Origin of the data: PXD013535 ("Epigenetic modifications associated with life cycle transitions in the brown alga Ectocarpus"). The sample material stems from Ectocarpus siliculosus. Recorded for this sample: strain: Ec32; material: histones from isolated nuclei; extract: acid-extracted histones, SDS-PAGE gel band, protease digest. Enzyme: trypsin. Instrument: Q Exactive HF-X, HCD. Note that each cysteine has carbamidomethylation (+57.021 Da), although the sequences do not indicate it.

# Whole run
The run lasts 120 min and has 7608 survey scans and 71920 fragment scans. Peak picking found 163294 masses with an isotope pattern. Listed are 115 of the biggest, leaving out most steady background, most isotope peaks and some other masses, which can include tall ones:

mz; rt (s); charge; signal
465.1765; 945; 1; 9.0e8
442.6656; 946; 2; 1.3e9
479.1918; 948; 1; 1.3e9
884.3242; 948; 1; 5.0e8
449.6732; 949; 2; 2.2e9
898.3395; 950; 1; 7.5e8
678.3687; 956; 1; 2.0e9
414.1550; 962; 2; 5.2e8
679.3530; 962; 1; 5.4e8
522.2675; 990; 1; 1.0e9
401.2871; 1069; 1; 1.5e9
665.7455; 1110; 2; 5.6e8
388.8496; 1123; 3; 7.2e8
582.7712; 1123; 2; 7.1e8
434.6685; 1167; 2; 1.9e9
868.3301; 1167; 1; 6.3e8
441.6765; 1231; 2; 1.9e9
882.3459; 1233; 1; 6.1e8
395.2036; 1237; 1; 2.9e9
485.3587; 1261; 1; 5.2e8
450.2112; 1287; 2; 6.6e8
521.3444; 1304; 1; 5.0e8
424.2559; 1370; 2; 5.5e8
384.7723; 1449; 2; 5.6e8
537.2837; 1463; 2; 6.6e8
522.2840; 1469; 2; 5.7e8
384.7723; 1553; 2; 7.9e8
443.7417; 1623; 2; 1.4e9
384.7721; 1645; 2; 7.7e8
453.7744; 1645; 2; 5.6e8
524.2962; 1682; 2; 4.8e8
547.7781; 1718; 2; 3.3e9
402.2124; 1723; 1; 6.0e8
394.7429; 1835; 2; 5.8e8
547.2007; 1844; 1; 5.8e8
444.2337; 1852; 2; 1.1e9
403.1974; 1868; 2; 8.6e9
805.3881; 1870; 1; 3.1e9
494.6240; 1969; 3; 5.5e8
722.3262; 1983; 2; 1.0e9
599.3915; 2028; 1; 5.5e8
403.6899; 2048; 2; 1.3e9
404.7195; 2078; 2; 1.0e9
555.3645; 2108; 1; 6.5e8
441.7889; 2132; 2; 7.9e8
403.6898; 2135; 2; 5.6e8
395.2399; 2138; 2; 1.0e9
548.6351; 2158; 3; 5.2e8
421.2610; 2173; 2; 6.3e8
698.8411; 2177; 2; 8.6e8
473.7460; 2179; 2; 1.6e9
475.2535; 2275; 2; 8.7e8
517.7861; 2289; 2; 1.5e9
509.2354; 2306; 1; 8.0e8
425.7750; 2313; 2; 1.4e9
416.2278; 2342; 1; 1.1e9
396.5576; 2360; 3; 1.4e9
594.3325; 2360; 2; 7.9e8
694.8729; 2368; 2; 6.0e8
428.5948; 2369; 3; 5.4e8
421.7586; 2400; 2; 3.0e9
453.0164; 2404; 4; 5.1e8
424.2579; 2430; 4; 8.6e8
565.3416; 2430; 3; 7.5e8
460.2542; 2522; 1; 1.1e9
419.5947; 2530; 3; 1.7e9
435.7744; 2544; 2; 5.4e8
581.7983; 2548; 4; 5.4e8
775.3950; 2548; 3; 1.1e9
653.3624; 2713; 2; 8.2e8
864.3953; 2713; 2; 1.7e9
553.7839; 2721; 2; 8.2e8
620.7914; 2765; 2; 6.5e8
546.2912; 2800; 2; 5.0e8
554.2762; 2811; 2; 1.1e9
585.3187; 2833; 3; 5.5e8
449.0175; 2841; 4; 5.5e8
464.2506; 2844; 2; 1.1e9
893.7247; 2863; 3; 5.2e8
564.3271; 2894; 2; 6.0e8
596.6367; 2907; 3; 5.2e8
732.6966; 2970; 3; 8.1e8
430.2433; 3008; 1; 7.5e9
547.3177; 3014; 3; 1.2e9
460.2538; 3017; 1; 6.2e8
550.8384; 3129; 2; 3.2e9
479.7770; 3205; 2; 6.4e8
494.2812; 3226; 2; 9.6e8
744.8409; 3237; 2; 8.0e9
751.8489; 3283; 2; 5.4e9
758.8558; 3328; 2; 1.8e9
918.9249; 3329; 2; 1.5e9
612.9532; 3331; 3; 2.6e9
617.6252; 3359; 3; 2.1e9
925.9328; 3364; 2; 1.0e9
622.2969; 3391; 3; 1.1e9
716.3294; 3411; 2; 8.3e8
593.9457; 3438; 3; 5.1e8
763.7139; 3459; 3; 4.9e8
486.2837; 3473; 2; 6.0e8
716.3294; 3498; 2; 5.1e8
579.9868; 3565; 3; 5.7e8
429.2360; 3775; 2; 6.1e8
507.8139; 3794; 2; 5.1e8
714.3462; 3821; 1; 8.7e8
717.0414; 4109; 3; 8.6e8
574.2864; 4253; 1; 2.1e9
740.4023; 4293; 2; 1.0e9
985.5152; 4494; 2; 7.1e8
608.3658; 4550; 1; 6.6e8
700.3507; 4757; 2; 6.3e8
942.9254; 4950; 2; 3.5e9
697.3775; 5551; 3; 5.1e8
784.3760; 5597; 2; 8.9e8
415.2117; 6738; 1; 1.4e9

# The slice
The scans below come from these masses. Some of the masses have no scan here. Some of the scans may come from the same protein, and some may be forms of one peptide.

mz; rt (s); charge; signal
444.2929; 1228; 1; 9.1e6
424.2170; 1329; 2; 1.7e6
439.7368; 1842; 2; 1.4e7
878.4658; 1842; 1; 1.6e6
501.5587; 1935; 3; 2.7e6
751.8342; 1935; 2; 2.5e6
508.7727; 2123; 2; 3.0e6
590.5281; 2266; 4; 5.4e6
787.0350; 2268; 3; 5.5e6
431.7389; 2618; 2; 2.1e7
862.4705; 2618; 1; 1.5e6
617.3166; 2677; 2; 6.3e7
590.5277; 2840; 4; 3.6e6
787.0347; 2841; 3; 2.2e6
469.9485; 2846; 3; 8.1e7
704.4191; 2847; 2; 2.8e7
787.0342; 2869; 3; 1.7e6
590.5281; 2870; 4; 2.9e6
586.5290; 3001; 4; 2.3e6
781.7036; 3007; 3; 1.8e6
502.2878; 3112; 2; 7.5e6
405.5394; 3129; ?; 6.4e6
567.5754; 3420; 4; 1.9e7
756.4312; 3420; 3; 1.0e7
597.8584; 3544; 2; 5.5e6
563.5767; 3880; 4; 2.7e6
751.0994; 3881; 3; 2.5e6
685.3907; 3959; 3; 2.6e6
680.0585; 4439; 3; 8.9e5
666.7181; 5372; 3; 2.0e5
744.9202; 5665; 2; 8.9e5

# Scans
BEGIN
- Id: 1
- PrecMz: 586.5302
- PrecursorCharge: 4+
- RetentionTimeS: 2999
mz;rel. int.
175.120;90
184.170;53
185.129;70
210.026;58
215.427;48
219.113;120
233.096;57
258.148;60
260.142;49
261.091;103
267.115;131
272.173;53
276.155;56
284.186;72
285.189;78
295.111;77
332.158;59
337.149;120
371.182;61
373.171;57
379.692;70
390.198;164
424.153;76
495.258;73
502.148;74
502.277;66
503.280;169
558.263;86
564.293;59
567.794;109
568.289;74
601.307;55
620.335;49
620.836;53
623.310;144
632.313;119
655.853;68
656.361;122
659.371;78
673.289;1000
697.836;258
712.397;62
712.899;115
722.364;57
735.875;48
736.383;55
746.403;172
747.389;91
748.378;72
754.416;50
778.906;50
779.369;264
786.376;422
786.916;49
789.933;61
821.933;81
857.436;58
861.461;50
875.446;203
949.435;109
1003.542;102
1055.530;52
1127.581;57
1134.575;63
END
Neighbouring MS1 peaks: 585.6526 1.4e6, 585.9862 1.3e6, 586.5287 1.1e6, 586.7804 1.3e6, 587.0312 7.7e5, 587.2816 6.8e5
Interpretation: TREGNDLYMEMKESGVINEK [near certain]
Annotation:
* 233.096 = ME-CO internal
* 258.148 = y2-H2O
* 260.142 = MK internal
* 261.091 = ME internal
* 267.115 = YM-CO internal
* 276.155 = y2
* 295.111 = YM internal
* 337.149 = b6^2
* 373.171 = y3-NH3
* 390.198 = y3
* 424.153 = YME internal
* 502.277 = y9^2
* 503.280 = y4
* 558.263 = b5
* 567.794 = y10^2
* 623.310 = y11-H2O^2
* 632.313 = y11^2
* 659.371 = y6
* 673.289 = b6
* 697.836 = y12^2
* 746.403 = y7
* 779.369 = y13^2
* 786.376 = b7
* 857.436 = y8-H2O
* 875.446 = y8
* 949.435 = b8
* 1003.542 = y9
* 1134.575 = y10

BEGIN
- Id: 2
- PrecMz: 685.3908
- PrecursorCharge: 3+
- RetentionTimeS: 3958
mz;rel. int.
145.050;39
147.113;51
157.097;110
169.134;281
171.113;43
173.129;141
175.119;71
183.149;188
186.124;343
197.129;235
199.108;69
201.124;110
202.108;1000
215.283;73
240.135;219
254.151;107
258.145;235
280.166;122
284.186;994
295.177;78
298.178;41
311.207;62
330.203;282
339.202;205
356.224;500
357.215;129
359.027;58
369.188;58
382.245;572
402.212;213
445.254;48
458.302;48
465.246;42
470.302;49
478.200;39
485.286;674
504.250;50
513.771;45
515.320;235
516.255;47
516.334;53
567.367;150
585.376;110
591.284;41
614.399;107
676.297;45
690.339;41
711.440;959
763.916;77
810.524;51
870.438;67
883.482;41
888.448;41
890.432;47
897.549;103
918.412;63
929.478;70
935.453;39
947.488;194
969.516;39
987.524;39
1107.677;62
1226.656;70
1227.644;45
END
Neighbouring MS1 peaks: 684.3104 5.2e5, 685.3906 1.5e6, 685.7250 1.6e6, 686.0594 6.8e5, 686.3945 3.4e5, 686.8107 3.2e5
Interpretation: GVTVIDM[+15.9949]KSPISVPVGKPTL [near certain]
Annotation:
* 157.097 = b2
* 240.135 = b3-H2O
* 254.151 = PVG internal
* 258.145 = b3
* 280.166 = SPI-H2O internal
* 298.178 = SPI internal
* 330.203 = y3
* 339.202 = b4-H2O
* 356.224 = y7^2
* 357.215 = b4
* 382.245 = PVGK internal
* 458.302 = y4
* 465.246 = b9-H2O^2
* 470.302 = b5
* 478.200 = DM[+15.9949]KS internal
* 504.250 = IDM[+15.9949]K internal
* 513.771 = b10-H2O^2
* 515.320 = y5
* 711.440 = y7
* 897.549 = y9
* 929.478 = b9-H2O
* 947.488 = b9
* 1107.677 = y11
* 1226.656 = b12-H2O
* 1227.644 = b12-NH3

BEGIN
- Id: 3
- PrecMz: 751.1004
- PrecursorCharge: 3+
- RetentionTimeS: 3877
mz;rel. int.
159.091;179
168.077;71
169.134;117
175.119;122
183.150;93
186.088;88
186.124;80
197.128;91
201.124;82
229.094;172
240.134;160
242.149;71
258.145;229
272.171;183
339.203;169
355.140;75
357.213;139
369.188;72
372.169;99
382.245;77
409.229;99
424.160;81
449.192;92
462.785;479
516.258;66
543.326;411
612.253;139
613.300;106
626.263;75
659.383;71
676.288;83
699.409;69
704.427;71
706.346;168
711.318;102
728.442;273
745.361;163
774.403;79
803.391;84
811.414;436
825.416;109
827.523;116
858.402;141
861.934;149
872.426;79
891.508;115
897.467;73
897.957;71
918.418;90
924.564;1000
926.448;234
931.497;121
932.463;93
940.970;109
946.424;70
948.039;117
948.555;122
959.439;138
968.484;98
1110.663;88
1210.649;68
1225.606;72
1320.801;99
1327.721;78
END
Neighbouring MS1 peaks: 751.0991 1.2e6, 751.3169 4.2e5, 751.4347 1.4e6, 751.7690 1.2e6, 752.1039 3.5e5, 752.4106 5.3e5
Interpretation: GVTVIDMKSPISVPVGKPTLGR [near certain]
Annotation:
* 169.134 = VP-CO internal
* 175.119 = y1
* 186.124 = GK internal
* 197.128 = VP internal
* 201.124 = VT internal
* 240.134 = b3-H2O
* 258.145 = b3
* 339.203 = b4-H2O
* 357.213 = b4
* 382.245 = PVGK internal
* 462.785 = y9^2
* 543.326 = y5
* 704.427 = y14^2
* 728.442 = y7
* 891.508 = y17^2
* 924.564 = y9
* 931.497 = b9
* 948.039 = y18^2
* 1110.663 = y11
* 1210.649 = b12-H2O
* 1320.801 = y13
* 1327.721 = b13

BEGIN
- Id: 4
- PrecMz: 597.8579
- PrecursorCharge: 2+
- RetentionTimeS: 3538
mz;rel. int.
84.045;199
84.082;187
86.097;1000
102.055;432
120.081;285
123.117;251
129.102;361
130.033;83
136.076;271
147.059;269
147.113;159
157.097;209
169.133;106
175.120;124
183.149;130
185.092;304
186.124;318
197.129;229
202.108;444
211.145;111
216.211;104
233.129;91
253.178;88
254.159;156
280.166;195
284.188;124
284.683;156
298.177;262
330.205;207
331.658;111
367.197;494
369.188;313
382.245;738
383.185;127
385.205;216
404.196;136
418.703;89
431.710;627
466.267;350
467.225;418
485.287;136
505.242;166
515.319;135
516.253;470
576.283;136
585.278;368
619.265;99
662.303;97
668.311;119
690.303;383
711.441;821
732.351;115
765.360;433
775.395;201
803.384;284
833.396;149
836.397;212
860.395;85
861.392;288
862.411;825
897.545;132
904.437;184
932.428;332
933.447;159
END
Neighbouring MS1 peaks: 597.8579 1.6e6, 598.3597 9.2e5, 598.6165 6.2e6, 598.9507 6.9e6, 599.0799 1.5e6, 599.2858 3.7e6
Compared with scan 2, the neutral mass is about 859.45 Da lighter. Shared peaks include that scan's y3, y5, y7 and y9.
Interpretation: SPISVPVGKPTL [near certain]
Annotation:
* 84.082 = immonium K-NH3
* 86.097 = immonium L/I
* 157.097 = a2
* 185.092 = b2
* 280.166 = b3-H2O
* 298.177 = b3
* 330.205 = y3
* 367.197 = b4-H2O
* 382.245 = PVGK internal
* 385.205 = b4
* 466.267 = b5-H2O
* 515.319 = y5
* 711.441 = y7
* 897.545 = y9

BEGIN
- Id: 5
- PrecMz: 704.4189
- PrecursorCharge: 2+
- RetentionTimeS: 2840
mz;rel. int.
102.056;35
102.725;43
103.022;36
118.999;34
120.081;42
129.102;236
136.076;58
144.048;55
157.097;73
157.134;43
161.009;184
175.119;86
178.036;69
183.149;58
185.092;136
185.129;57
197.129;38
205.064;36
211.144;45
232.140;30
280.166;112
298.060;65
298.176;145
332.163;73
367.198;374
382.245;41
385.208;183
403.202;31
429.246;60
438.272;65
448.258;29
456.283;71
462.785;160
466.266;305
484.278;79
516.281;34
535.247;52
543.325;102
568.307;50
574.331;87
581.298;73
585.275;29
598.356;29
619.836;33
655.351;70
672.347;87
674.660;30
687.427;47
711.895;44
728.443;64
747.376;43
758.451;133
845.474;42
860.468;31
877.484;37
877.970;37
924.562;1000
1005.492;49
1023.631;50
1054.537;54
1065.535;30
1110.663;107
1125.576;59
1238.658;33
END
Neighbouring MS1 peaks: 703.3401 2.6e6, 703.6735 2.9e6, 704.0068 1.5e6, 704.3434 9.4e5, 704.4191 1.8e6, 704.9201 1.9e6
Relative to scan 4, the neutral mass is about 213.12 Da heavier. Shared peaks include that scan's b2, b3 and b4. Moved by the same mass: scan 4's y3 to 543.325 (y5 here), y5 to 728.443 (y7 here), y7 to 924.562 (y9 here), y9 to 1110.663 (y11 here).
Interpretation: SPISVPVGKPTLGR [near certain]
Annotation:
* 157.097 = a2
* 175.119 = y1
* 183.149 = PI-CO internal
* 185.092 = b2
* 197.129 = VP internal
* 211.144 = PI internal
* 232.140 = y2
* 280.166 = b3-H2O
* 298.176 = b3
* 367.198 = b4-H2O
* 382.245 = PVGK internal
* 385.208 = b4
* 429.246 = y4-NH3
* 456.283 = a5
* 462.785 = y9^2
* 466.266 = b5-H2O
* 484.278 = b5
* 543.325 = y5
* 728.443 = y7
* 924.562 = y9
* 1023.631 = y10
* 1110.663 = y11

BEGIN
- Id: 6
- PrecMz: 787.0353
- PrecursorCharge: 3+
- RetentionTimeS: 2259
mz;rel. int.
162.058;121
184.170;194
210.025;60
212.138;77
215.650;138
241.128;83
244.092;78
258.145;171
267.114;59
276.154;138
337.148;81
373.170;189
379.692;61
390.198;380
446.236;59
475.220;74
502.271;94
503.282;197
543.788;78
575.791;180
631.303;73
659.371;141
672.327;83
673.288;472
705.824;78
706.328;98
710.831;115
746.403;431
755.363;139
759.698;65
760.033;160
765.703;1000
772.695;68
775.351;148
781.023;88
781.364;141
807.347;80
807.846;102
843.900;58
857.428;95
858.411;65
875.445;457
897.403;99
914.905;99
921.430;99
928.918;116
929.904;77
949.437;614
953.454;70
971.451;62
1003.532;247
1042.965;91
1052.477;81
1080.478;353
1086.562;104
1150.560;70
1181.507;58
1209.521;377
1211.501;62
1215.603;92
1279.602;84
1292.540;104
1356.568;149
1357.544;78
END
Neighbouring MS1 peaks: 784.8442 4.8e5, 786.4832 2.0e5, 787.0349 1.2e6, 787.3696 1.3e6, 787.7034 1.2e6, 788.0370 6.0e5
Compared with scan 1, the neutral mass is about 15.99 Da heavier. Shared peaks include that scan's y2, y3, y4, y6, y7, y8, y9 and y9^2. Moved by the same mass, divided by the ion's charge: scan 1's y10 to 1150.560, y10^2 to 575.791, y12^2 to 705.824.
Interpretation: TREGNDLYMEM[+15.9949]KESGVINEK [near certain]
Annotation:
* 241.128 = b2-NH3
* 244.092 = NE internal
* 258.145 = y2-H2O
* 276.154 = y2
* 337.148 = b6^2
* 373.170 = y3-NH3
* 390.198 = y3
* 475.220 = b8^2
* 502.271 = y9^2
* 503.282 = y4
* 543.788 = y10-CH4SO^2
* 575.791 = y10^2
* 631.303 = y11-H2O^2
* 659.371 = y6
* 673.288 = b6
* 705.824 = y12^2
* 706.328 = y12^2 isotope
* 746.403 = y7
* 765.703 = prec-CH4SO^3
* 781.023 = prec-H2O^3
* 781.364 = prec-NH3^3
* 807.347 = b13^2
* 807.846 = b13^2 isotope
* 843.900 = y14^2
* 857.428 = y8-H2O
* 858.411 = y8-NH3
* 875.445 = y8
* 928.918 = b16^2
* 949.437 = b8
* 1003.532 = y9
* 1042.965 = y18-NH3^2
* 1052.477 = a9
* 1080.478 = b9
* 1150.560 = y10
* 1209.521 = b10
* 1279.602 = y11
* 1356.568 = b11

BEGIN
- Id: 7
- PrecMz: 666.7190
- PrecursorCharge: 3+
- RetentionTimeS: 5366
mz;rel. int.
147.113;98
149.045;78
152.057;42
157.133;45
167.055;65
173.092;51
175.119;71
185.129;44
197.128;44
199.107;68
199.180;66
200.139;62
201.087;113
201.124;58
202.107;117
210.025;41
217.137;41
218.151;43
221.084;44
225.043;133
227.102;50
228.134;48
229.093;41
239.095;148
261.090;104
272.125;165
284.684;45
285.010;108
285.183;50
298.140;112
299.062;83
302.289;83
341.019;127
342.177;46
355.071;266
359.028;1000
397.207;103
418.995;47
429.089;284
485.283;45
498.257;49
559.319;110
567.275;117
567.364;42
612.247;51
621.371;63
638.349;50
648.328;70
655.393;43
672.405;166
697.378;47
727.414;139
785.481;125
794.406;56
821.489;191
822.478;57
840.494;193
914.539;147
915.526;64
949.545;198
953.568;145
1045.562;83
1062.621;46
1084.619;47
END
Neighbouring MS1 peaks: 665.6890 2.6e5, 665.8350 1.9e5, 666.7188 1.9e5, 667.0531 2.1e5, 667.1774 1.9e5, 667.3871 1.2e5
Interpretation: GGAGVGKTVLIMELINNIAK [near certain]
Annotation:
* 147.113 = y1
* 200.139 = y2-H2O
* 201.124 = y2-NH3
* 218.151 = y2
* 228.134 = AGV internal
* 342.177 = b5
* 559.319 = y5
* 672.405 = y6
* 727.414 = b9
* 785.481 = y7
* 822.478 = b10-H2O
* 840.494 = b10
* 914.539 = y8
* 953.568 = b11
* 1045.562 = y9
* 1084.619 = b12

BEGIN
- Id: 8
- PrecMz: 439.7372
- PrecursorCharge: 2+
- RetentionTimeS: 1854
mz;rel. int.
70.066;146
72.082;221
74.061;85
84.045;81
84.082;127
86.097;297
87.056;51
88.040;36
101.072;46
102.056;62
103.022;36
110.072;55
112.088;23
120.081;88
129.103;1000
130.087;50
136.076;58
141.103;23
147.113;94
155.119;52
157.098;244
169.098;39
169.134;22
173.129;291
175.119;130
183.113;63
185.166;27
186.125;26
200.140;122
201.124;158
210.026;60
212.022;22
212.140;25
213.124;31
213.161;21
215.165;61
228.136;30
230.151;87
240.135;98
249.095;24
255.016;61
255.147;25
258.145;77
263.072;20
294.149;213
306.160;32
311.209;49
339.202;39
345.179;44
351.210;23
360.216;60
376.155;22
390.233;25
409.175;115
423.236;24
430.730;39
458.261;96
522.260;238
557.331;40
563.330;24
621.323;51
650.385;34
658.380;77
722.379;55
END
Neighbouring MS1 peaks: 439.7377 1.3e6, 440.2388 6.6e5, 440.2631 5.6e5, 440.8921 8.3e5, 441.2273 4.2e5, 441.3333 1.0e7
Interpretation: GVTVIDM[+15.9949]K [near certain]
Annotation:
* 72.082 = immonium V
* 74.061 = immonium T
* 84.082 = immonium K-NH3
* 86.097 = immonium L/I
* 88.040 = immonium D
* 129.103 = a2
* 130.087 = y1-NH3
* 147.113 = y1
* 157.098 = b2
* 173.129 = VT-CO internal
* 183.113 = VT-H2O internal
* 185.166 = VI-CO internal
* 201.124 = VT internal
* 213.161 = VI internal
* 230.151 = a3
* 240.135 = b3-H2O
* 258.145 = b3
* 263.072 = DM[+15.9949] internal
* 294.149 = y2
* 339.202 = b4-H2O
* 345.179 = y3-CH4SO
* 376.155 = IDM[+15.9949] internal
* 409.175 = y3
* 430.730 = prec-H2O^2
* 458.261 = y4-CH4SO
* 522.260 = y4
* 557.331 = y5-CH4SO
* 621.323 = y5
* 658.380 = y6-CH4SO
* 722.379 = y6

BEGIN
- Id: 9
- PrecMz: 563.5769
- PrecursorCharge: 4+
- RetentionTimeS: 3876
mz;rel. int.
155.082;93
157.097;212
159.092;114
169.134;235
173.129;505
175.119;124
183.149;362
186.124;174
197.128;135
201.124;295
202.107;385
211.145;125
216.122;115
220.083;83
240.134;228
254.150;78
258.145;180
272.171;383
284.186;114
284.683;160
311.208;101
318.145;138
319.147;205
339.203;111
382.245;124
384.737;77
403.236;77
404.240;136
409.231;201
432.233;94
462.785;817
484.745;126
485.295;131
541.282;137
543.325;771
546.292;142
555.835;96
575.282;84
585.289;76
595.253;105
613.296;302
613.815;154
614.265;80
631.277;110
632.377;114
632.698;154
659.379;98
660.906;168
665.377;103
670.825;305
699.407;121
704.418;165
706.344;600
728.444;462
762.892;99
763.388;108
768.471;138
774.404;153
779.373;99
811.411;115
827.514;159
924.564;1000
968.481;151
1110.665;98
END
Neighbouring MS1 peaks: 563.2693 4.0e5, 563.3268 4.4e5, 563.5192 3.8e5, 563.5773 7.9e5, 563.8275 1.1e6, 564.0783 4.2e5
Same neutral mass as scan 3, in a different charge state and at about the same time. Shared peaks include scan 3's b3, y1, y5, y7, y9, y9^2, y11 and y14^2.
Interpretation: GVTVIDMKSPISVPVGKPTLGR [near certain]
Annotation:
* 157.097 = b2
* 169.134 = VP-CO internal
* 173.129 = VT-CO internal
* 175.119 = y1
* 183.149 = PI-CO internal
* 186.124 = GK internal
* 197.128 = VP internal
* 201.124 = VT internal
* 211.145 = PI internal
* 240.134 = b3-H2O
* 254.150 = PVG internal
* 258.145 = b3
* 272.171 = y5^2
* 339.203 = b4-H2O
* 382.245 = PVGK internal
* 462.785 = y9^2
* 543.325 = y5
* 555.835 = y11^2
* 660.906 = y13^2
* 704.418 = y14^2
* 728.444 = y7
* 768.471 = y15^2
* 827.514 = y8
* 924.564 = y9
* 1110.665 = y11

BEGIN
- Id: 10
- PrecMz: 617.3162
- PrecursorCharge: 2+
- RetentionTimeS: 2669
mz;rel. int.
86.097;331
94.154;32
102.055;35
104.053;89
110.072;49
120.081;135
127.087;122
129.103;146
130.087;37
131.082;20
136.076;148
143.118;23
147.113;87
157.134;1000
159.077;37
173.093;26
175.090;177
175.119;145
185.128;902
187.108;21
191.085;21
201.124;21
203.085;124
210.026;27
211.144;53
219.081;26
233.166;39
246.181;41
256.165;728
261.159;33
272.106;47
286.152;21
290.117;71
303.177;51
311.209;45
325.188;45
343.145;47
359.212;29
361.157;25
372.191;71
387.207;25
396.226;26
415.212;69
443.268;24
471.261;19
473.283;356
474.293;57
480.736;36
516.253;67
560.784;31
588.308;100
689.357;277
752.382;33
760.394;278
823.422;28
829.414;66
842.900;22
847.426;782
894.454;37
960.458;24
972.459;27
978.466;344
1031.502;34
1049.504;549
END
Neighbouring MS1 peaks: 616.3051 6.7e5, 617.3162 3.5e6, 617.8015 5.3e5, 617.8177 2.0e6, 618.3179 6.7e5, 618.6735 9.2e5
Interpretation: AIAMSATDGLQR [near certain]
Annotation:
* 86.097 = immonium L/I
* 104.053 = immonium M
* 131.082 = SA-CO internal
* 157.134 = a2
* 159.077 = SA internal
* 173.093 = AT internal
* 175.090 = AM-CO internal
* 175.119 = y1
* 185.128 = b2
* 191.085 = MS-CO internal
* 203.085 = AM internal
* 219.081 = MS internal
* 256.165 = b3
* 272.106 = AMS-H2O internal
* 286.152 = y2-NH3
* 290.117 = AMS internal
* 303.177 = y2
* 359.212 = a4
* 372.191 = y7-NH3^2
* 387.207 = b4
* 415.212 = y8-H2O^2
* 473.283 = y4
* 480.736 = y9-H2O^2
* 516.253 = y10-H2O^2
* 588.308 = y5
* 689.357 = y6
* 760.394 = y7
* 829.414 = y8-H2O
* 847.426 = y8
* 960.458 = y9-H2O
* 978.466 = y9
* 1031.502 = y10-H2O
* 1049.504 = y10

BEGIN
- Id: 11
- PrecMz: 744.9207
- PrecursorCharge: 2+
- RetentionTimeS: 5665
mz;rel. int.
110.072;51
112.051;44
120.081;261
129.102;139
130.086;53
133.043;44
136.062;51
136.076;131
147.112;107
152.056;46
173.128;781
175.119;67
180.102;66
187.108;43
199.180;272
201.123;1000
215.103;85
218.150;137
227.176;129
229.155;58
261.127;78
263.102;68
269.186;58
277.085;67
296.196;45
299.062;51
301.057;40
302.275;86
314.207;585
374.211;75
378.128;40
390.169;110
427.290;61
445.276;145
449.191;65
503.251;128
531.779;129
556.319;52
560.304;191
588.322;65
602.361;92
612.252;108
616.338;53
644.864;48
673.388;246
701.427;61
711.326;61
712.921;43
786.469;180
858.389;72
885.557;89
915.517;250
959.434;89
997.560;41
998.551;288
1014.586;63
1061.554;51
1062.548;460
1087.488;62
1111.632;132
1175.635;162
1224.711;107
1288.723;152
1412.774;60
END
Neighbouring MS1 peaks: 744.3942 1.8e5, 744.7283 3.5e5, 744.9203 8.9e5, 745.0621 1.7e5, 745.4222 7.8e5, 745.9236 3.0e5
Interpretation: TVLIM[+15.9949]ELIN[+0.9840]NIAK [near certain]
Annotation:
* 129.102 = y1-H2O
* 130.086 = y1-NH3
* 147.112 = y1
* 173.128 = a2
* 199.180 = LI-CO internal
* 201.123 = b2
* 218.150 = y2
* 227.176 = LI internal
* 261.127 = IM[+15.9949] internal
* 277.085 = M[+15.9949]E internal
* 296.196 = b3-H2O
* 314.207 = b3
* 374.211 = LIM[+15.9949] internal
* 390.169 = IM[+15.9949]E internal
* 427.290 = b4
* 445.276 = y4
* 503.251 = LIM[+15.9949]E internal
* 531.779 = y9^2
* 556.319 = b5-H2O
* 560.304 = y5
* 588.322 = y10^2
* 644.864 = y11^2
* 673.388 = y6
* 712.921 = prec-CH4SO^2
* 786.469 = y7
* 915.517 = y8
* 998.551 = y9-CH4SO
* 1062.548 = y9
* 1111.632 = y10-CH4SO
* 1175.635 = y10
* 1224.711 = y11-CH4SO
* 1288.723 = y11

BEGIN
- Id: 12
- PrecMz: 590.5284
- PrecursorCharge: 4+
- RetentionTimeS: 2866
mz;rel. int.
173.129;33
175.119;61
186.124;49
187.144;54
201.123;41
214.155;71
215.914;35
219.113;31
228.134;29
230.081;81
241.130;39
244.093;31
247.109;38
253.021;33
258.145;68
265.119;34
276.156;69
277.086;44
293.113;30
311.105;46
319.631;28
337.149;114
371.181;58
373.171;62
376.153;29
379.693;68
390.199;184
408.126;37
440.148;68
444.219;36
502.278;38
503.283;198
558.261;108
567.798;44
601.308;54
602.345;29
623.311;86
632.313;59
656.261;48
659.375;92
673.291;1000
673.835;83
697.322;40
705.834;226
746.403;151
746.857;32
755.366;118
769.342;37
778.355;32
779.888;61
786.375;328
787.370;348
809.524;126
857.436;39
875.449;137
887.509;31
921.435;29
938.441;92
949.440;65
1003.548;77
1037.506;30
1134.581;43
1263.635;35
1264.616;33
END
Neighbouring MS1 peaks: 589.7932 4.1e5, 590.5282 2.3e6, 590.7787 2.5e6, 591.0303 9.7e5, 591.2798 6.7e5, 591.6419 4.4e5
Same neutral mass as scan 6, in a different charge state, but 10 min later. A modification may sit on another residue here, which would move the fragments between the two sites. Recurring here: that scan's y3, y4, y6, y7, y8, y9, y9^2 and y12^2.
Interpretation: TREGNDLYM[+15.9949]EMKESGVINEK [near certain]
Annotation:
* 228.134 = IN internal
* 241.130 = b2-NH3
* 244.093 = NE internal
* 258.145 = y2-H2O
* 276.156 = y2
* 277.086 = M[+15.9949]E internal
* 311.105 = YM[+15.9949] internal
* 337.149 = b6^2
* 373.171 = y3-NH3
* 390.199 = y3
* 408.126 = M[+15.9949]EM internal
* 440.148 = YM[+15.9949]E internal
* 444.219 = b4
* 502.278 = y9^2
* 503.283 = y4
* 558.261 = b5
* 567.798 = y10^2
* 602.345 = y5
* 623.311 = y11-H2O^2
* 632.313 = y11^2
* 656.261 = b6-NH3
* 659.375 = y6
* 673.291 = b6
* 673.835 = y12-CH4SO^2
* 697.322 = y12-NH3^2
* 705.834 = y12^2
* 746.403 = y7
* 755.366 = y13-CH4SO^2
* 769.342 = b7-NH3
* 778.355 = y13-H2O^2
* 786.375 = b7
* 787.370 = y13^2
* 857.436 = y8-H2O
* 875.449 = y8
* 949.440 = b8
* 1003.548 = y9
* 1134.581 = y10
* 1263.635 = y11

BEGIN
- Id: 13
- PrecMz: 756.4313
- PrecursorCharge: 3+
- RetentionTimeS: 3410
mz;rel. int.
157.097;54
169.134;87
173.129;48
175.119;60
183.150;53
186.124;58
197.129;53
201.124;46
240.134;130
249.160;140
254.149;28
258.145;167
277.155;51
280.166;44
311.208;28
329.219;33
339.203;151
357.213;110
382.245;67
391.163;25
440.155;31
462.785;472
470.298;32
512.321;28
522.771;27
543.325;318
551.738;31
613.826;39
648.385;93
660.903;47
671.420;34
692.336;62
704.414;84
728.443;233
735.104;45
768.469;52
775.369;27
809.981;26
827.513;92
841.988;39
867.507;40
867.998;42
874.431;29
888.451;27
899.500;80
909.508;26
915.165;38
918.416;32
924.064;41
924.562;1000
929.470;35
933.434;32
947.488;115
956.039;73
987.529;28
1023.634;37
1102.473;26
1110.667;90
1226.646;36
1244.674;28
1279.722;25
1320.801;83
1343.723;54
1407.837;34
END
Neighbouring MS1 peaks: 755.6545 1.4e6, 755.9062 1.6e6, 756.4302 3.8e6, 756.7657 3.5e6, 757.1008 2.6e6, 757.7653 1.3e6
Relative to scan 3, this peptide measures about 15.99 Da heavier. Recurring here: that scan's y1, y5, y7, y9, y9^2, y11, y13 and y14^2. Moved by the same mass, divided by the ion's charge: scan 3's b9 to 947.488, b13 to 1343.723, y17^2 to 899.500, y18^2 to 956.039.
Interpretation: GVTVIDM[+15.9949]KSPISVPVGKPTLGR [near certain]
Annotation:
* 157.097 = b2
* 169.134 = VP-CO internal
* 173.129 = VT-CO internal
* 175.119 = y1
* 186.124 = GK internal
* 197.129 = VP internal
* 201.124 = VT internal
* 240.134 = b3-H2O
* 254.149 = PVG internal
* 258.145 = b3
* 329.219 = a4
* 339.203 = b4-H2O
* 357.213 = b4
* 382.245 = PVGK internal
* 391.163 = DM[+15.9949]K internal
* 462.785 = y9^2
* 470.298 = b5
* 512.321 = y10^2
* 522.771 = b10^2
* 543.325 = y5
* 613.826 = b12-H2O^2
* 660.903 = y13^2
* 671.420 = y6
* 704.414 = y14^2
* 728.443 = y7
* 735.104 = prec-CH4SO^3
* 768.469 = y15^2
* 809.981 = y16-CH4SO^2
* 827.513 = y8
* 841.988 = y16^2
* 899.500 = y17^2
* 924.562 = y9
* 929.470 = b9-H2O
* 947.488 = b9
* 956.039 = y18^2
* 1023.634 = y10
* 1110.667 = y11
* 1226.646 = b12-H2O
* 1279.722 = b13-CH4SO
* 1320.801 = y13
* 1343.723 = b13
* 1407.837 = y14

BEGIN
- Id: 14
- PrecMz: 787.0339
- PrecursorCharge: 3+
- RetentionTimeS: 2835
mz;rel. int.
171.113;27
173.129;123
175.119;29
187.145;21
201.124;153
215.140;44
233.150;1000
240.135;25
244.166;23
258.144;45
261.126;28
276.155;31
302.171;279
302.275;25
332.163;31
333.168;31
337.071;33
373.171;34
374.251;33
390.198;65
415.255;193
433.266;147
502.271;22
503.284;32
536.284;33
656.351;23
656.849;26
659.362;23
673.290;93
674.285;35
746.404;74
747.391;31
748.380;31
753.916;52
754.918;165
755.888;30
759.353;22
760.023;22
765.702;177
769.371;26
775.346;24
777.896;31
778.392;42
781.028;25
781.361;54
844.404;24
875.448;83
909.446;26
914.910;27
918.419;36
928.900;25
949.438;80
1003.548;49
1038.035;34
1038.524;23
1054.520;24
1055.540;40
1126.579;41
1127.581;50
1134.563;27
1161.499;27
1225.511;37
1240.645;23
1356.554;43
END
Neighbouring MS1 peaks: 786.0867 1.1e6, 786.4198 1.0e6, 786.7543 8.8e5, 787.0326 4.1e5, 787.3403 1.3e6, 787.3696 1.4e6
The same precursor as scan 6, but 10 min later. A modification may sit on another residue here, which would move the fragments between the two sites. The peaks in common include scan 6's y2, y3, y4, y6, y7, y8, y9 and y9^2.
Interpretation: TREGNDLYM[+15.9949]EMKESGVINEK [very likely]
Annotation:
* 258.144 = y2-H2O
* 276.155 = y2
* 373.171 = y3-NH3
* 390.198 = y3
* 502.271 = y9^2
* 503.284 = y4
* 659.362 = y6
* 673.290 = b6
* 746.404 = y7
* 765.702 = prec-CH4SO^3
* 781.028 = prec-H2O^3
* 781.361 = prec-NH3^3
* 875.448 = y8
* 928.900 = b16^2
* 949.438 = b8
* 1003.548 = y9
* 1134.563 = y10
* 1225.511 = b10
* 1356.554 = b11

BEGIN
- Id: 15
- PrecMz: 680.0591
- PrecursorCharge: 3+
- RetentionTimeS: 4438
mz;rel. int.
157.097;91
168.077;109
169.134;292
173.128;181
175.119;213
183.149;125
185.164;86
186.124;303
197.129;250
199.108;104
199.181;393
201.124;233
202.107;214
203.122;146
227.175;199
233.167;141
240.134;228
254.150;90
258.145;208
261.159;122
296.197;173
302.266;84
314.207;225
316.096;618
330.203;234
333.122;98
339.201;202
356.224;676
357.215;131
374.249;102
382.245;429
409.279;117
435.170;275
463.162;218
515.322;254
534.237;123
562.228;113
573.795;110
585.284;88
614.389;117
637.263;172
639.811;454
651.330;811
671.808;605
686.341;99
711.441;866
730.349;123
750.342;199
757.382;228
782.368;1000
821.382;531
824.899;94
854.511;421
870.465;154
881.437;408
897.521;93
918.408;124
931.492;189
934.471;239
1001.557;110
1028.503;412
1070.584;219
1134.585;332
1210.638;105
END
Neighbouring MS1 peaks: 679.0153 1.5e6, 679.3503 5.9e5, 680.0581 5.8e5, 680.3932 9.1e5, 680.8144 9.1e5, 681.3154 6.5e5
Against scan 2, the neutral mass is about 16.00 Da lighter. Shared peaks include that scan's b2, b3, b4, y3, y5, y7 and y7^2. Shifted by that mass: scan 2's b9 to 931.492.
Interpretation: GVTVIDMKSPISVPVGKPTL [very likely]
Annotation:
* 157.097 = b2
* 240.134 = b3-H2O
* 254.150 = PVG internal
* 258.145 = b3
* 296.197 = VPV internal
* 314.207 = TVI internal
* 330.203 = y3
* 339.201 = b4-H2O
* 356.224 = y7^2
* 357.215 = b4
* 382.245 = PVGK internal
* 515.322 = y5
* 614.389 = y6
* 711.441 = y7
* 931.492 = b9
* 1210.638 = b12-H2O

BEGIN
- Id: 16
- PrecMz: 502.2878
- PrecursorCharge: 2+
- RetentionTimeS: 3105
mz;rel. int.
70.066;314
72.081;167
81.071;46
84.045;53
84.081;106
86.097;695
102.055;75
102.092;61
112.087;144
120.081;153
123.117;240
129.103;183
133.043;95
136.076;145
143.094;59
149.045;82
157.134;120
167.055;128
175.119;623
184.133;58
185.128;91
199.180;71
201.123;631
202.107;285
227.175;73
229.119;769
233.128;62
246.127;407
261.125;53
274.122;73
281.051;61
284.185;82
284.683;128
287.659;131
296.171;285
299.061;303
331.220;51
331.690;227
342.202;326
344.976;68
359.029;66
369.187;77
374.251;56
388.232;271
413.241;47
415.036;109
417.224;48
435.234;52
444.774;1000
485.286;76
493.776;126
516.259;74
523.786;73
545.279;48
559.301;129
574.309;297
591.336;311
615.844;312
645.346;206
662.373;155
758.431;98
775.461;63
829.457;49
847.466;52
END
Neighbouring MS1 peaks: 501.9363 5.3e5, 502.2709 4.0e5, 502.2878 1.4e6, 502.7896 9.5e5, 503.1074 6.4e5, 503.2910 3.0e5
Interpretation: DLLAPYRR [near certain]
Annotation:
* 70.066 = immonium P
* 86.097 = immonium L/I
* 112.087 = immonium R-NH3
* 136.076 = immonium Y
* 157.134 = LA-CO internal
* 175.119 = y1
* 185.128 = LA internal
* 199.180 = LL-CO internal
* 201.123 = a2
* 227.175 = LL internal
* 229.119 = b2
* 233.128 = PY-CO internal
* 261.125 = PY internal
* 287.659 = y4-NH3^2
* 296.171 = y4^2
* 331.220 = y2
* 331.690 = y5^2
* 342.202 = b3
* 388.232 = y6^2
* 413.241 = b4
* 417.224 = PYR internal
* 444.774 = y7^2
* 493.776 = prec-NH3^2
* 574.309 = y4-NH3
* 591.336 = y4
* 645.346 = y5-NH3
* 662.373 = y5
* 758.431 = y6-NH3
* 775.461 = y6
* 829.457 = b7

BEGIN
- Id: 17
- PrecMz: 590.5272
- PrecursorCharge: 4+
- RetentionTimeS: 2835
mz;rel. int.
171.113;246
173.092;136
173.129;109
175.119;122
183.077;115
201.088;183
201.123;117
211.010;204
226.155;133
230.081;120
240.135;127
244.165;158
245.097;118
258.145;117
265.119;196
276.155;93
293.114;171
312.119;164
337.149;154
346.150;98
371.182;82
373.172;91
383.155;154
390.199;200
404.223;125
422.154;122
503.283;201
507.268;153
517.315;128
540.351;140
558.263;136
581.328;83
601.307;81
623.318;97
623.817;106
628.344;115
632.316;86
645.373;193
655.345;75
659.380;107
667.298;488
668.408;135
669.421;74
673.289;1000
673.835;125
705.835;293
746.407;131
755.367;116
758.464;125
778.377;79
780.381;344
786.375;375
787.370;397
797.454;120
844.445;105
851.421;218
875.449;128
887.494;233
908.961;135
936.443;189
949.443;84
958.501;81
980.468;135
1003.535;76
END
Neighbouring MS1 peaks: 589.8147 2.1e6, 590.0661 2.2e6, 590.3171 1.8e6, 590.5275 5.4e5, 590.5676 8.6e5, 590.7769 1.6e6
Same neutral mass as scan 14, in a different charge state and at about the same time. Shared peaks include scan 14's b6, b8, y2, y3, y4, y7, y8 and y9.
Interpretation: TREGNDLYM[+15.9949]EMKESGVINEK [very likely] or TREGNDLYMEM[+15.9949]KESGVINEK [long shot]
The fragments leave the site open.
Annotation for the first candidate:
* 258.145 = y2-H2O
* 276.155 = y2
* 337.149 = b6^2
* 373.172 = y3-NH3
* 390.199 = y3
* 503.283 = y4
* 558.263 = b5
* 623.318 = y11-H2O^2
* 623.817 = y11-H2O^2 isotope
* 632.316 = y11^2
* 659.380 = y6
* 673.289 = b6
* 673.835 = y12-CH4SO^2
* 705.835 = y12^2
* 746.407 = y7
* 755.367 = y13-CH4SO^2
* 786.375 = b7
* 787.370 = y13^2
* 875.449 = y8
* 949.443 = b8
* 1003.535 = y9

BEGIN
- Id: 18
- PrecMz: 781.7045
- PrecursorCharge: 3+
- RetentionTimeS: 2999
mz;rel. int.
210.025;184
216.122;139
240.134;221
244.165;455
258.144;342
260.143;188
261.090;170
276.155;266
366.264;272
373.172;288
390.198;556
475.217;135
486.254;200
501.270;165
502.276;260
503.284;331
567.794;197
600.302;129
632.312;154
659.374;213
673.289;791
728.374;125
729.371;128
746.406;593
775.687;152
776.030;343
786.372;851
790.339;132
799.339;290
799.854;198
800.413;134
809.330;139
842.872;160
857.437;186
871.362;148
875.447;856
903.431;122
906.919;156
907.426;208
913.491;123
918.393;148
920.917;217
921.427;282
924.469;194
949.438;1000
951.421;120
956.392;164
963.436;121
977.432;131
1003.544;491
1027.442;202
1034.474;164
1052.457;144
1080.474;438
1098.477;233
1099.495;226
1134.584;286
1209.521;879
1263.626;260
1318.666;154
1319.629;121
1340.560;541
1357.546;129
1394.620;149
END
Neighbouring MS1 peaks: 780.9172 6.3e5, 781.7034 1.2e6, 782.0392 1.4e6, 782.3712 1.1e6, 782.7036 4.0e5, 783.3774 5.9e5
The same neutral mass as scan 1, at another charge and at about the same time. Recurring here: scan 1's y6, y7, y8, y9, y9^2, y10, y10^2 and y11^2.
Interpretation: TREGNDLYMEMKESGVINEK [near certain]
Annotation:
* 258.144 = y2-H2O
* 260.143 = MK internal
* 261.090 = ME internal
* 276.155 = y2
* 373.172 = y3-NH3
* 390.198 = y3
* 475.217 = b8^2
* 486.254 = y4-NH3
* 502.276 = y9^2
* 503.284 = y4
* 567.794 = y10^2
* 632.312 = y11^2
* 659.374 = y6
* 673.289 = b6
* 729.371 = y7-NH3
* 746.406 = y7
* 776.030 = prec-NH3^3
* 786.372 = b7
* 790.339 = b13-H2O^2
* 842.872 = b14^2
* 857.437 = y8-H2O
* 875.447 = y8
* 920.917 = b16^2
* 921.427 = b16^2 isotope
* 949.438 = b8
* 1003.544 = y9
* 1034.474 = b18^2
* 1080.474 = b9
* 1134.584 = y10
* 1209.521 = b10
* 1263.626 = y11
* 1340.560 = b11

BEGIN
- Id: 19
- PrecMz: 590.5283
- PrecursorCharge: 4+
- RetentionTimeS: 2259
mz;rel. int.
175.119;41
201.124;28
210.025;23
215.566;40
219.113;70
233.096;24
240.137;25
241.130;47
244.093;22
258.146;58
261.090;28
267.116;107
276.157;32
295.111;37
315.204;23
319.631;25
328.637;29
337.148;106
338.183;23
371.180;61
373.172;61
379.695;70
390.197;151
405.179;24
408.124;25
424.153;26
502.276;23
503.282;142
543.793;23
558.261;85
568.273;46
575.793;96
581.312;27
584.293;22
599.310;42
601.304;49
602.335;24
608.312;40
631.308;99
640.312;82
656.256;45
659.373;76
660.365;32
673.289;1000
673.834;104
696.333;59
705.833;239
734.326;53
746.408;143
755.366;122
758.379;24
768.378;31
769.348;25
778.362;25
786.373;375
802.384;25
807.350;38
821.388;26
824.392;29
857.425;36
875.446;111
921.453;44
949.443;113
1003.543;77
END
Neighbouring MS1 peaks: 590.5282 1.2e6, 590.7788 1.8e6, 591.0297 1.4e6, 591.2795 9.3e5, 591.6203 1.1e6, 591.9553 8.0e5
The same neutral mass as scan 6, at another charge and at about the same time. The peaks in common include that scan's y4, y6, y7, y8, y9, y9^2, y10^2 and y12^2.
Interpretation: TREGNDLYMEM[+15.9949]KESGVINEK [near certain]
Annotation:
* 233.096 = ME-CO internal
* 241.130 = b2-NH3
* 244.093 = NE internal
* 258.146 = y2-H2O
* 261.090 = ME internal
* 267.116 = YM-CO internal
* 276.157 = y2
* 295.111 = YM internal
* 328.637 = b6-NH3^2
* 337.148 = b6^2
* 373.172 = y3-NH3
* 390.197 = y3
* 405.179 = EM[+15.9949]K internal
* 408.124 = MEM[+15.9949] internal
* 424.153 = YME internal
* 502.276 = y9^2
* 503.282 = y4
* 543.793 = y10-CH4SO^2
* 558.261 = b5
* 575.793 = y10^2
* 608.312 = y11-CH4SO^2
* 631.308 = y11-H2O^2
* 640.312 = y11^2
* 656.256 = b6-NH3
* 659.373 = y6
* 673.289 = b6
* 673.834 = y12-CH4SO^2
* 705.833 = y12^2
* 746.408 = y7
* 758.379 = a7
* 769.348 = b7-NH3
* 778.362 = y13-H2O^2
* 786.373 = b7
* 807.350 = b13^2
* 875.446 = y8
* 949.443 = b8
* 1003.543 = y9

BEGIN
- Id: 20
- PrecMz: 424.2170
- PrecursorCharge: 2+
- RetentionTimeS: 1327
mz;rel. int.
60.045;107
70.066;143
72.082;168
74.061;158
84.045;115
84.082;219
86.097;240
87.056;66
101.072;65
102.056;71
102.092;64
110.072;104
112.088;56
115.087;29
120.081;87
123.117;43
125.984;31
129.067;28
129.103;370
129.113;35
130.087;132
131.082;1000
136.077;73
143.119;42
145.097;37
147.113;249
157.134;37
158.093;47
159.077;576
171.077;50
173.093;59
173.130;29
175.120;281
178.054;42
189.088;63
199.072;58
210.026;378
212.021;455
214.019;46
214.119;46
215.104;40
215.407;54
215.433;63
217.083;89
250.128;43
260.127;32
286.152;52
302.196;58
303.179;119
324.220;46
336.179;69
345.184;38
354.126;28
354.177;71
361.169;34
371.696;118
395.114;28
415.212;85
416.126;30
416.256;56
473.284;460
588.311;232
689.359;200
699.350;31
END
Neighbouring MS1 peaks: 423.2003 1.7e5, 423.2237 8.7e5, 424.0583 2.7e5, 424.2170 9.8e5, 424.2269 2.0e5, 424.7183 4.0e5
Relative to scan 10, the neutral mass is about 386.20 Da lighter. Recurring here: scan 10's y1, y2, y4, y5 and y6.
Interpretation: SATDGLQR [near certain]
Annotation:
* 60.045 = a1
* 74.061 = immonium T
* 84.045 = immonium Q-NH3
* 86.097 = immonium L/I
* 101.072 = immonium Q
* 112.088 = immonium R-NH3
* 129.113 = immonium R
* 131.082 = a2
* 145.097 = AT-CO internal
* 158.093 = y1-NH3
* 159.077 = b2
* 173.093 = AT internal
* 175.120 = y1
* 189.088 = TD-CO internal
* 199.072 = TD-H2O internal
* 217.083 = TD internal
* 260.127 = b3
* 286.152 = y2-NH3
* 303.179 = y2
* 336.179 = y6-H2O^2
* 345.184 = y6^2
* 371.696 = y7-H2O^2
* 415.212 = prec-H2O^2
* 473.284 = y4
* 588.311 = y5
* 689.359 = y6

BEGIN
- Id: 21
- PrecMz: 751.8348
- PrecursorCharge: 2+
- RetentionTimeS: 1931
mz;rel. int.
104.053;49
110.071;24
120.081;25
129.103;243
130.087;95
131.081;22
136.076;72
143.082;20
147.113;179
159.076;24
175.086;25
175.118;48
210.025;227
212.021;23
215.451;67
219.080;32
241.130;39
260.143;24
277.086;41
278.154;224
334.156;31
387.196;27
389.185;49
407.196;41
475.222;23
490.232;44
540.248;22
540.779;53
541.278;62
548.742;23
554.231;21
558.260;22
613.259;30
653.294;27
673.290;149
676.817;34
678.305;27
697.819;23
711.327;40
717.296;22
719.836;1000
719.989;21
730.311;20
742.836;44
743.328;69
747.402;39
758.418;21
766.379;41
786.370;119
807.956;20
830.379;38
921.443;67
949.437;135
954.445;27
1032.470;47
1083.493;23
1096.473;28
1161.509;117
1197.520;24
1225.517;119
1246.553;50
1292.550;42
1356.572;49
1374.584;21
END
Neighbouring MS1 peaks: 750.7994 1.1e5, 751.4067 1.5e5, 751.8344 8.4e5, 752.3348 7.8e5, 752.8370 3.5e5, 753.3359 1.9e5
Relative to scan 17, the neutral mass is about 856.42 Da lighter. The peaks in common include that scan's b5, b6, b7 and b8. Shifted by that mass: that scan's y9 to 147.113 (y1 here).
Interpretation: TREGNDLYM[+15.9949]EMK [near certain]
Annotation:
* 104.053 = immonium M
* 129.103 = y1-H2O
* 130.087 = y1-NH3
* 136.076 = immonium Y
* 147.113 = y1
* 241.130 = b2-NH3
* 260.143 = y2-H2O
* 278.154 = y2
* 387.196 = b3
* 389.185 = y3-H2O
* 407.196 = y3
* 475.222 = b8^2
* 490.232 = y4-CH4SO
* 540.248 = b5-H2O
* 548.742 = b9^2
* 554.231 = y4
* 558.260 = b5
* 613.259 = b10^2
* 653.294 = y5-CH4SO
* 673.290 = b6
* 717.296 = y5
* 719.836 = prec-CH4SO^2
* 742.836 = prec-H2O^2
* 743.328 = prec-NH3^2
* 766.379 = y6-CH4SO
* 786.370 = b7
* 830.379 = y6
* 921.443 = a8
* 949.437 = b8
* 1032.470 = b9-CH4SO
* 1096.473 = b9
* 1197.520 = a10
* 1225.517 = b10
* 1292.550 = b11-CH4SO

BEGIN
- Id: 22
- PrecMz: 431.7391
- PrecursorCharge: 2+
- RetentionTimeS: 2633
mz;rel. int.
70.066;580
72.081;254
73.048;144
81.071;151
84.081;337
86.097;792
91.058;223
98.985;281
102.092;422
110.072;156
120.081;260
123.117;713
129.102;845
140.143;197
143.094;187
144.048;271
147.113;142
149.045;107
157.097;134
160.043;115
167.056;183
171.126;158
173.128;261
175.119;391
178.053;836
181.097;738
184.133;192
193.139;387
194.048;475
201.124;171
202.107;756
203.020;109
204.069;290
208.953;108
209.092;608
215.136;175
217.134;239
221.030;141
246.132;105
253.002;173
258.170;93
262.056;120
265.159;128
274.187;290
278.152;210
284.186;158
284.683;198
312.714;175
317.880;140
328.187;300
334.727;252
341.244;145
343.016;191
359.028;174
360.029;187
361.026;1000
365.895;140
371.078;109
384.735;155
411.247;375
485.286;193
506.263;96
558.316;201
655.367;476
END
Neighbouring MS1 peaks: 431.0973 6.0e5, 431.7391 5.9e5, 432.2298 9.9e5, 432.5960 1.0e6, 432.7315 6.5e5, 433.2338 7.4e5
Compared with scan 8, this peptide measures about 16.00 Da lighter. The peaks in common include that scan's b2 and y1. Shifted by that mass: that scan's y2 to 278.152, y4 to 506.263.
Interpretation: GVTVIDMK [very likely]
Annotation:
* 72.081 = immonium V
* 84.081 = immonium K-NH3
* 86.097 = immonium L/I
* 129.102 = a2
* 147.113 = y1
* 157.097 = b2
* 278.152 = y2
* 506.263 = y4

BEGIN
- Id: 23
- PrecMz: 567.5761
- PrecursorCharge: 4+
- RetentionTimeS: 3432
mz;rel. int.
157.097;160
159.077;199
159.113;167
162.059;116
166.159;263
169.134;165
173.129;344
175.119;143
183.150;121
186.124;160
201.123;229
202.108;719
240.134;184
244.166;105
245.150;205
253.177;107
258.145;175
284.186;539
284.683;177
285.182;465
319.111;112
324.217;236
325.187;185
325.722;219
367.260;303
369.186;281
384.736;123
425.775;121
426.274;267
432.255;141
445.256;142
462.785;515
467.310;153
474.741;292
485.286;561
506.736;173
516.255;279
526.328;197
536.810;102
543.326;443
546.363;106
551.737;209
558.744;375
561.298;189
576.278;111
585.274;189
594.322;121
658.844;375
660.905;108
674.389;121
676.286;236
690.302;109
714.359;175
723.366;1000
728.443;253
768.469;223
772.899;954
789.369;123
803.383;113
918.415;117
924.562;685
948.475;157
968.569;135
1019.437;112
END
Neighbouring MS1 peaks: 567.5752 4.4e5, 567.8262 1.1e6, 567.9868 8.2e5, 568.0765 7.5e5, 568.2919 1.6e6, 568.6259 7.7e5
The same neutral mass as scan 13, at another charge and at about the same time. Shared peaks include scan 13's b3, y1, y5, y7, y9, y9^2, y13^2 and y15^2.
Interpretation: GVTVIDM[+15.9949]KSPISVPVGKPTLGR [very likely]
Annotation:
* 157.097 = b2
* 175.119 = y1
* 240.134 = b3-H2O
* 258.145 = b3
* 462.785 = y9^2
* 543.326 = y5
* 660.905 = y13^2
* 728.443 = y7
* 768.469 = y15^2
* 924.562 = y9

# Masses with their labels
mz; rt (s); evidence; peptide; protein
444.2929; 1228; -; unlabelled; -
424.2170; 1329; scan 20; SATDGLQR; atpB
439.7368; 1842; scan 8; GVTVIDM[+15.9949]K; atpB
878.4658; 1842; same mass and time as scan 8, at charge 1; GVTVIDM[+15.9949]K; atpB
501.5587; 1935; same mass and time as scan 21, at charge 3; TREGNDLYM[+15.9949]EMK; atpB
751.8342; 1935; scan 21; TREGNDLYM[+15.9949]EMK; atpB
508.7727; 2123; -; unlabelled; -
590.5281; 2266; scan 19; TREGNDLYMEM[+15.9949]KESGVINEK; atpB
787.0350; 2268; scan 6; TREGNDLYMEM[+15.9949]KESGVINEK; atpB
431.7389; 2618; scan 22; GVTVIDMK; atpB
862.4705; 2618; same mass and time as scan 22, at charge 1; GVTVIDMK; atpB
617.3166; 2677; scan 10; AIAMSATDGLQR; atpB
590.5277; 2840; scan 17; TREGNDLYM[+15.9949]EMKESGVINEK (site uncertain); atpB
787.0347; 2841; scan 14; TREGNDLYM[+15.9949]EMKESGVINEK; atpB
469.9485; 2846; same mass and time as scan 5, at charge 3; SPISVPVGKPTLGR; atpB
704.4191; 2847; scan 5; SPISVPVGKPTLGR; atpB
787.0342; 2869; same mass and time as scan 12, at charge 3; TREGNDLYM[+15.9949]EMKESGVINEK; atpB
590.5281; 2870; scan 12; TREGNDLYM[+15.9949]EMKESGVINEK; atpB
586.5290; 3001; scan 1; TREGNDLYMEMKESGVINEK; atpB
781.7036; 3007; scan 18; TREGNDLYMEMKESGVINEK; atpB
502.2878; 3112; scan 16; DLLAPYRR; atpB
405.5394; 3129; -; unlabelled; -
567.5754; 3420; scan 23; GVTVIDM[+15.9949]KSPISVPVGKPTLGR; atpB
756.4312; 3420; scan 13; GVTVIDM[+15.9949]KSPISVPVGKPTLGR; atpB
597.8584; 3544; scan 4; SPISVPVGKPTL; atpB
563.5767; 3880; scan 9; GVTVIDMKSPISVPVGKPTLGR; atpB
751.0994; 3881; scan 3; GVTVIDMKSPISVPVGKPTLGR; atpB
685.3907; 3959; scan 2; GVTVIDM[+15.9949]KSPISVPVGKPTL; atpB
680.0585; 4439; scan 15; GVTVIDMKSPISVPVGKPTL; atpB
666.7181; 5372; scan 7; GGAGVGKTVLIMELINNIAK; atpB
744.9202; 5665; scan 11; TVLIM[+15.9949]ELIN[+0.9840]NIAK; atpB

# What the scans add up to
- Scans 1, 2, 3, 4, 5, 6, 7, 8, 9, 10, 11, 12, 13, 14, 15, 16, 17, 18, 19, 20, 21, 22 and 23: 12 peptides of ATP synthase subunit beta, chloroplastic (atpB, D1J7B4). These scans cover residues 65-98, 146-153, 161-180 and 195-214 of its 481 residues.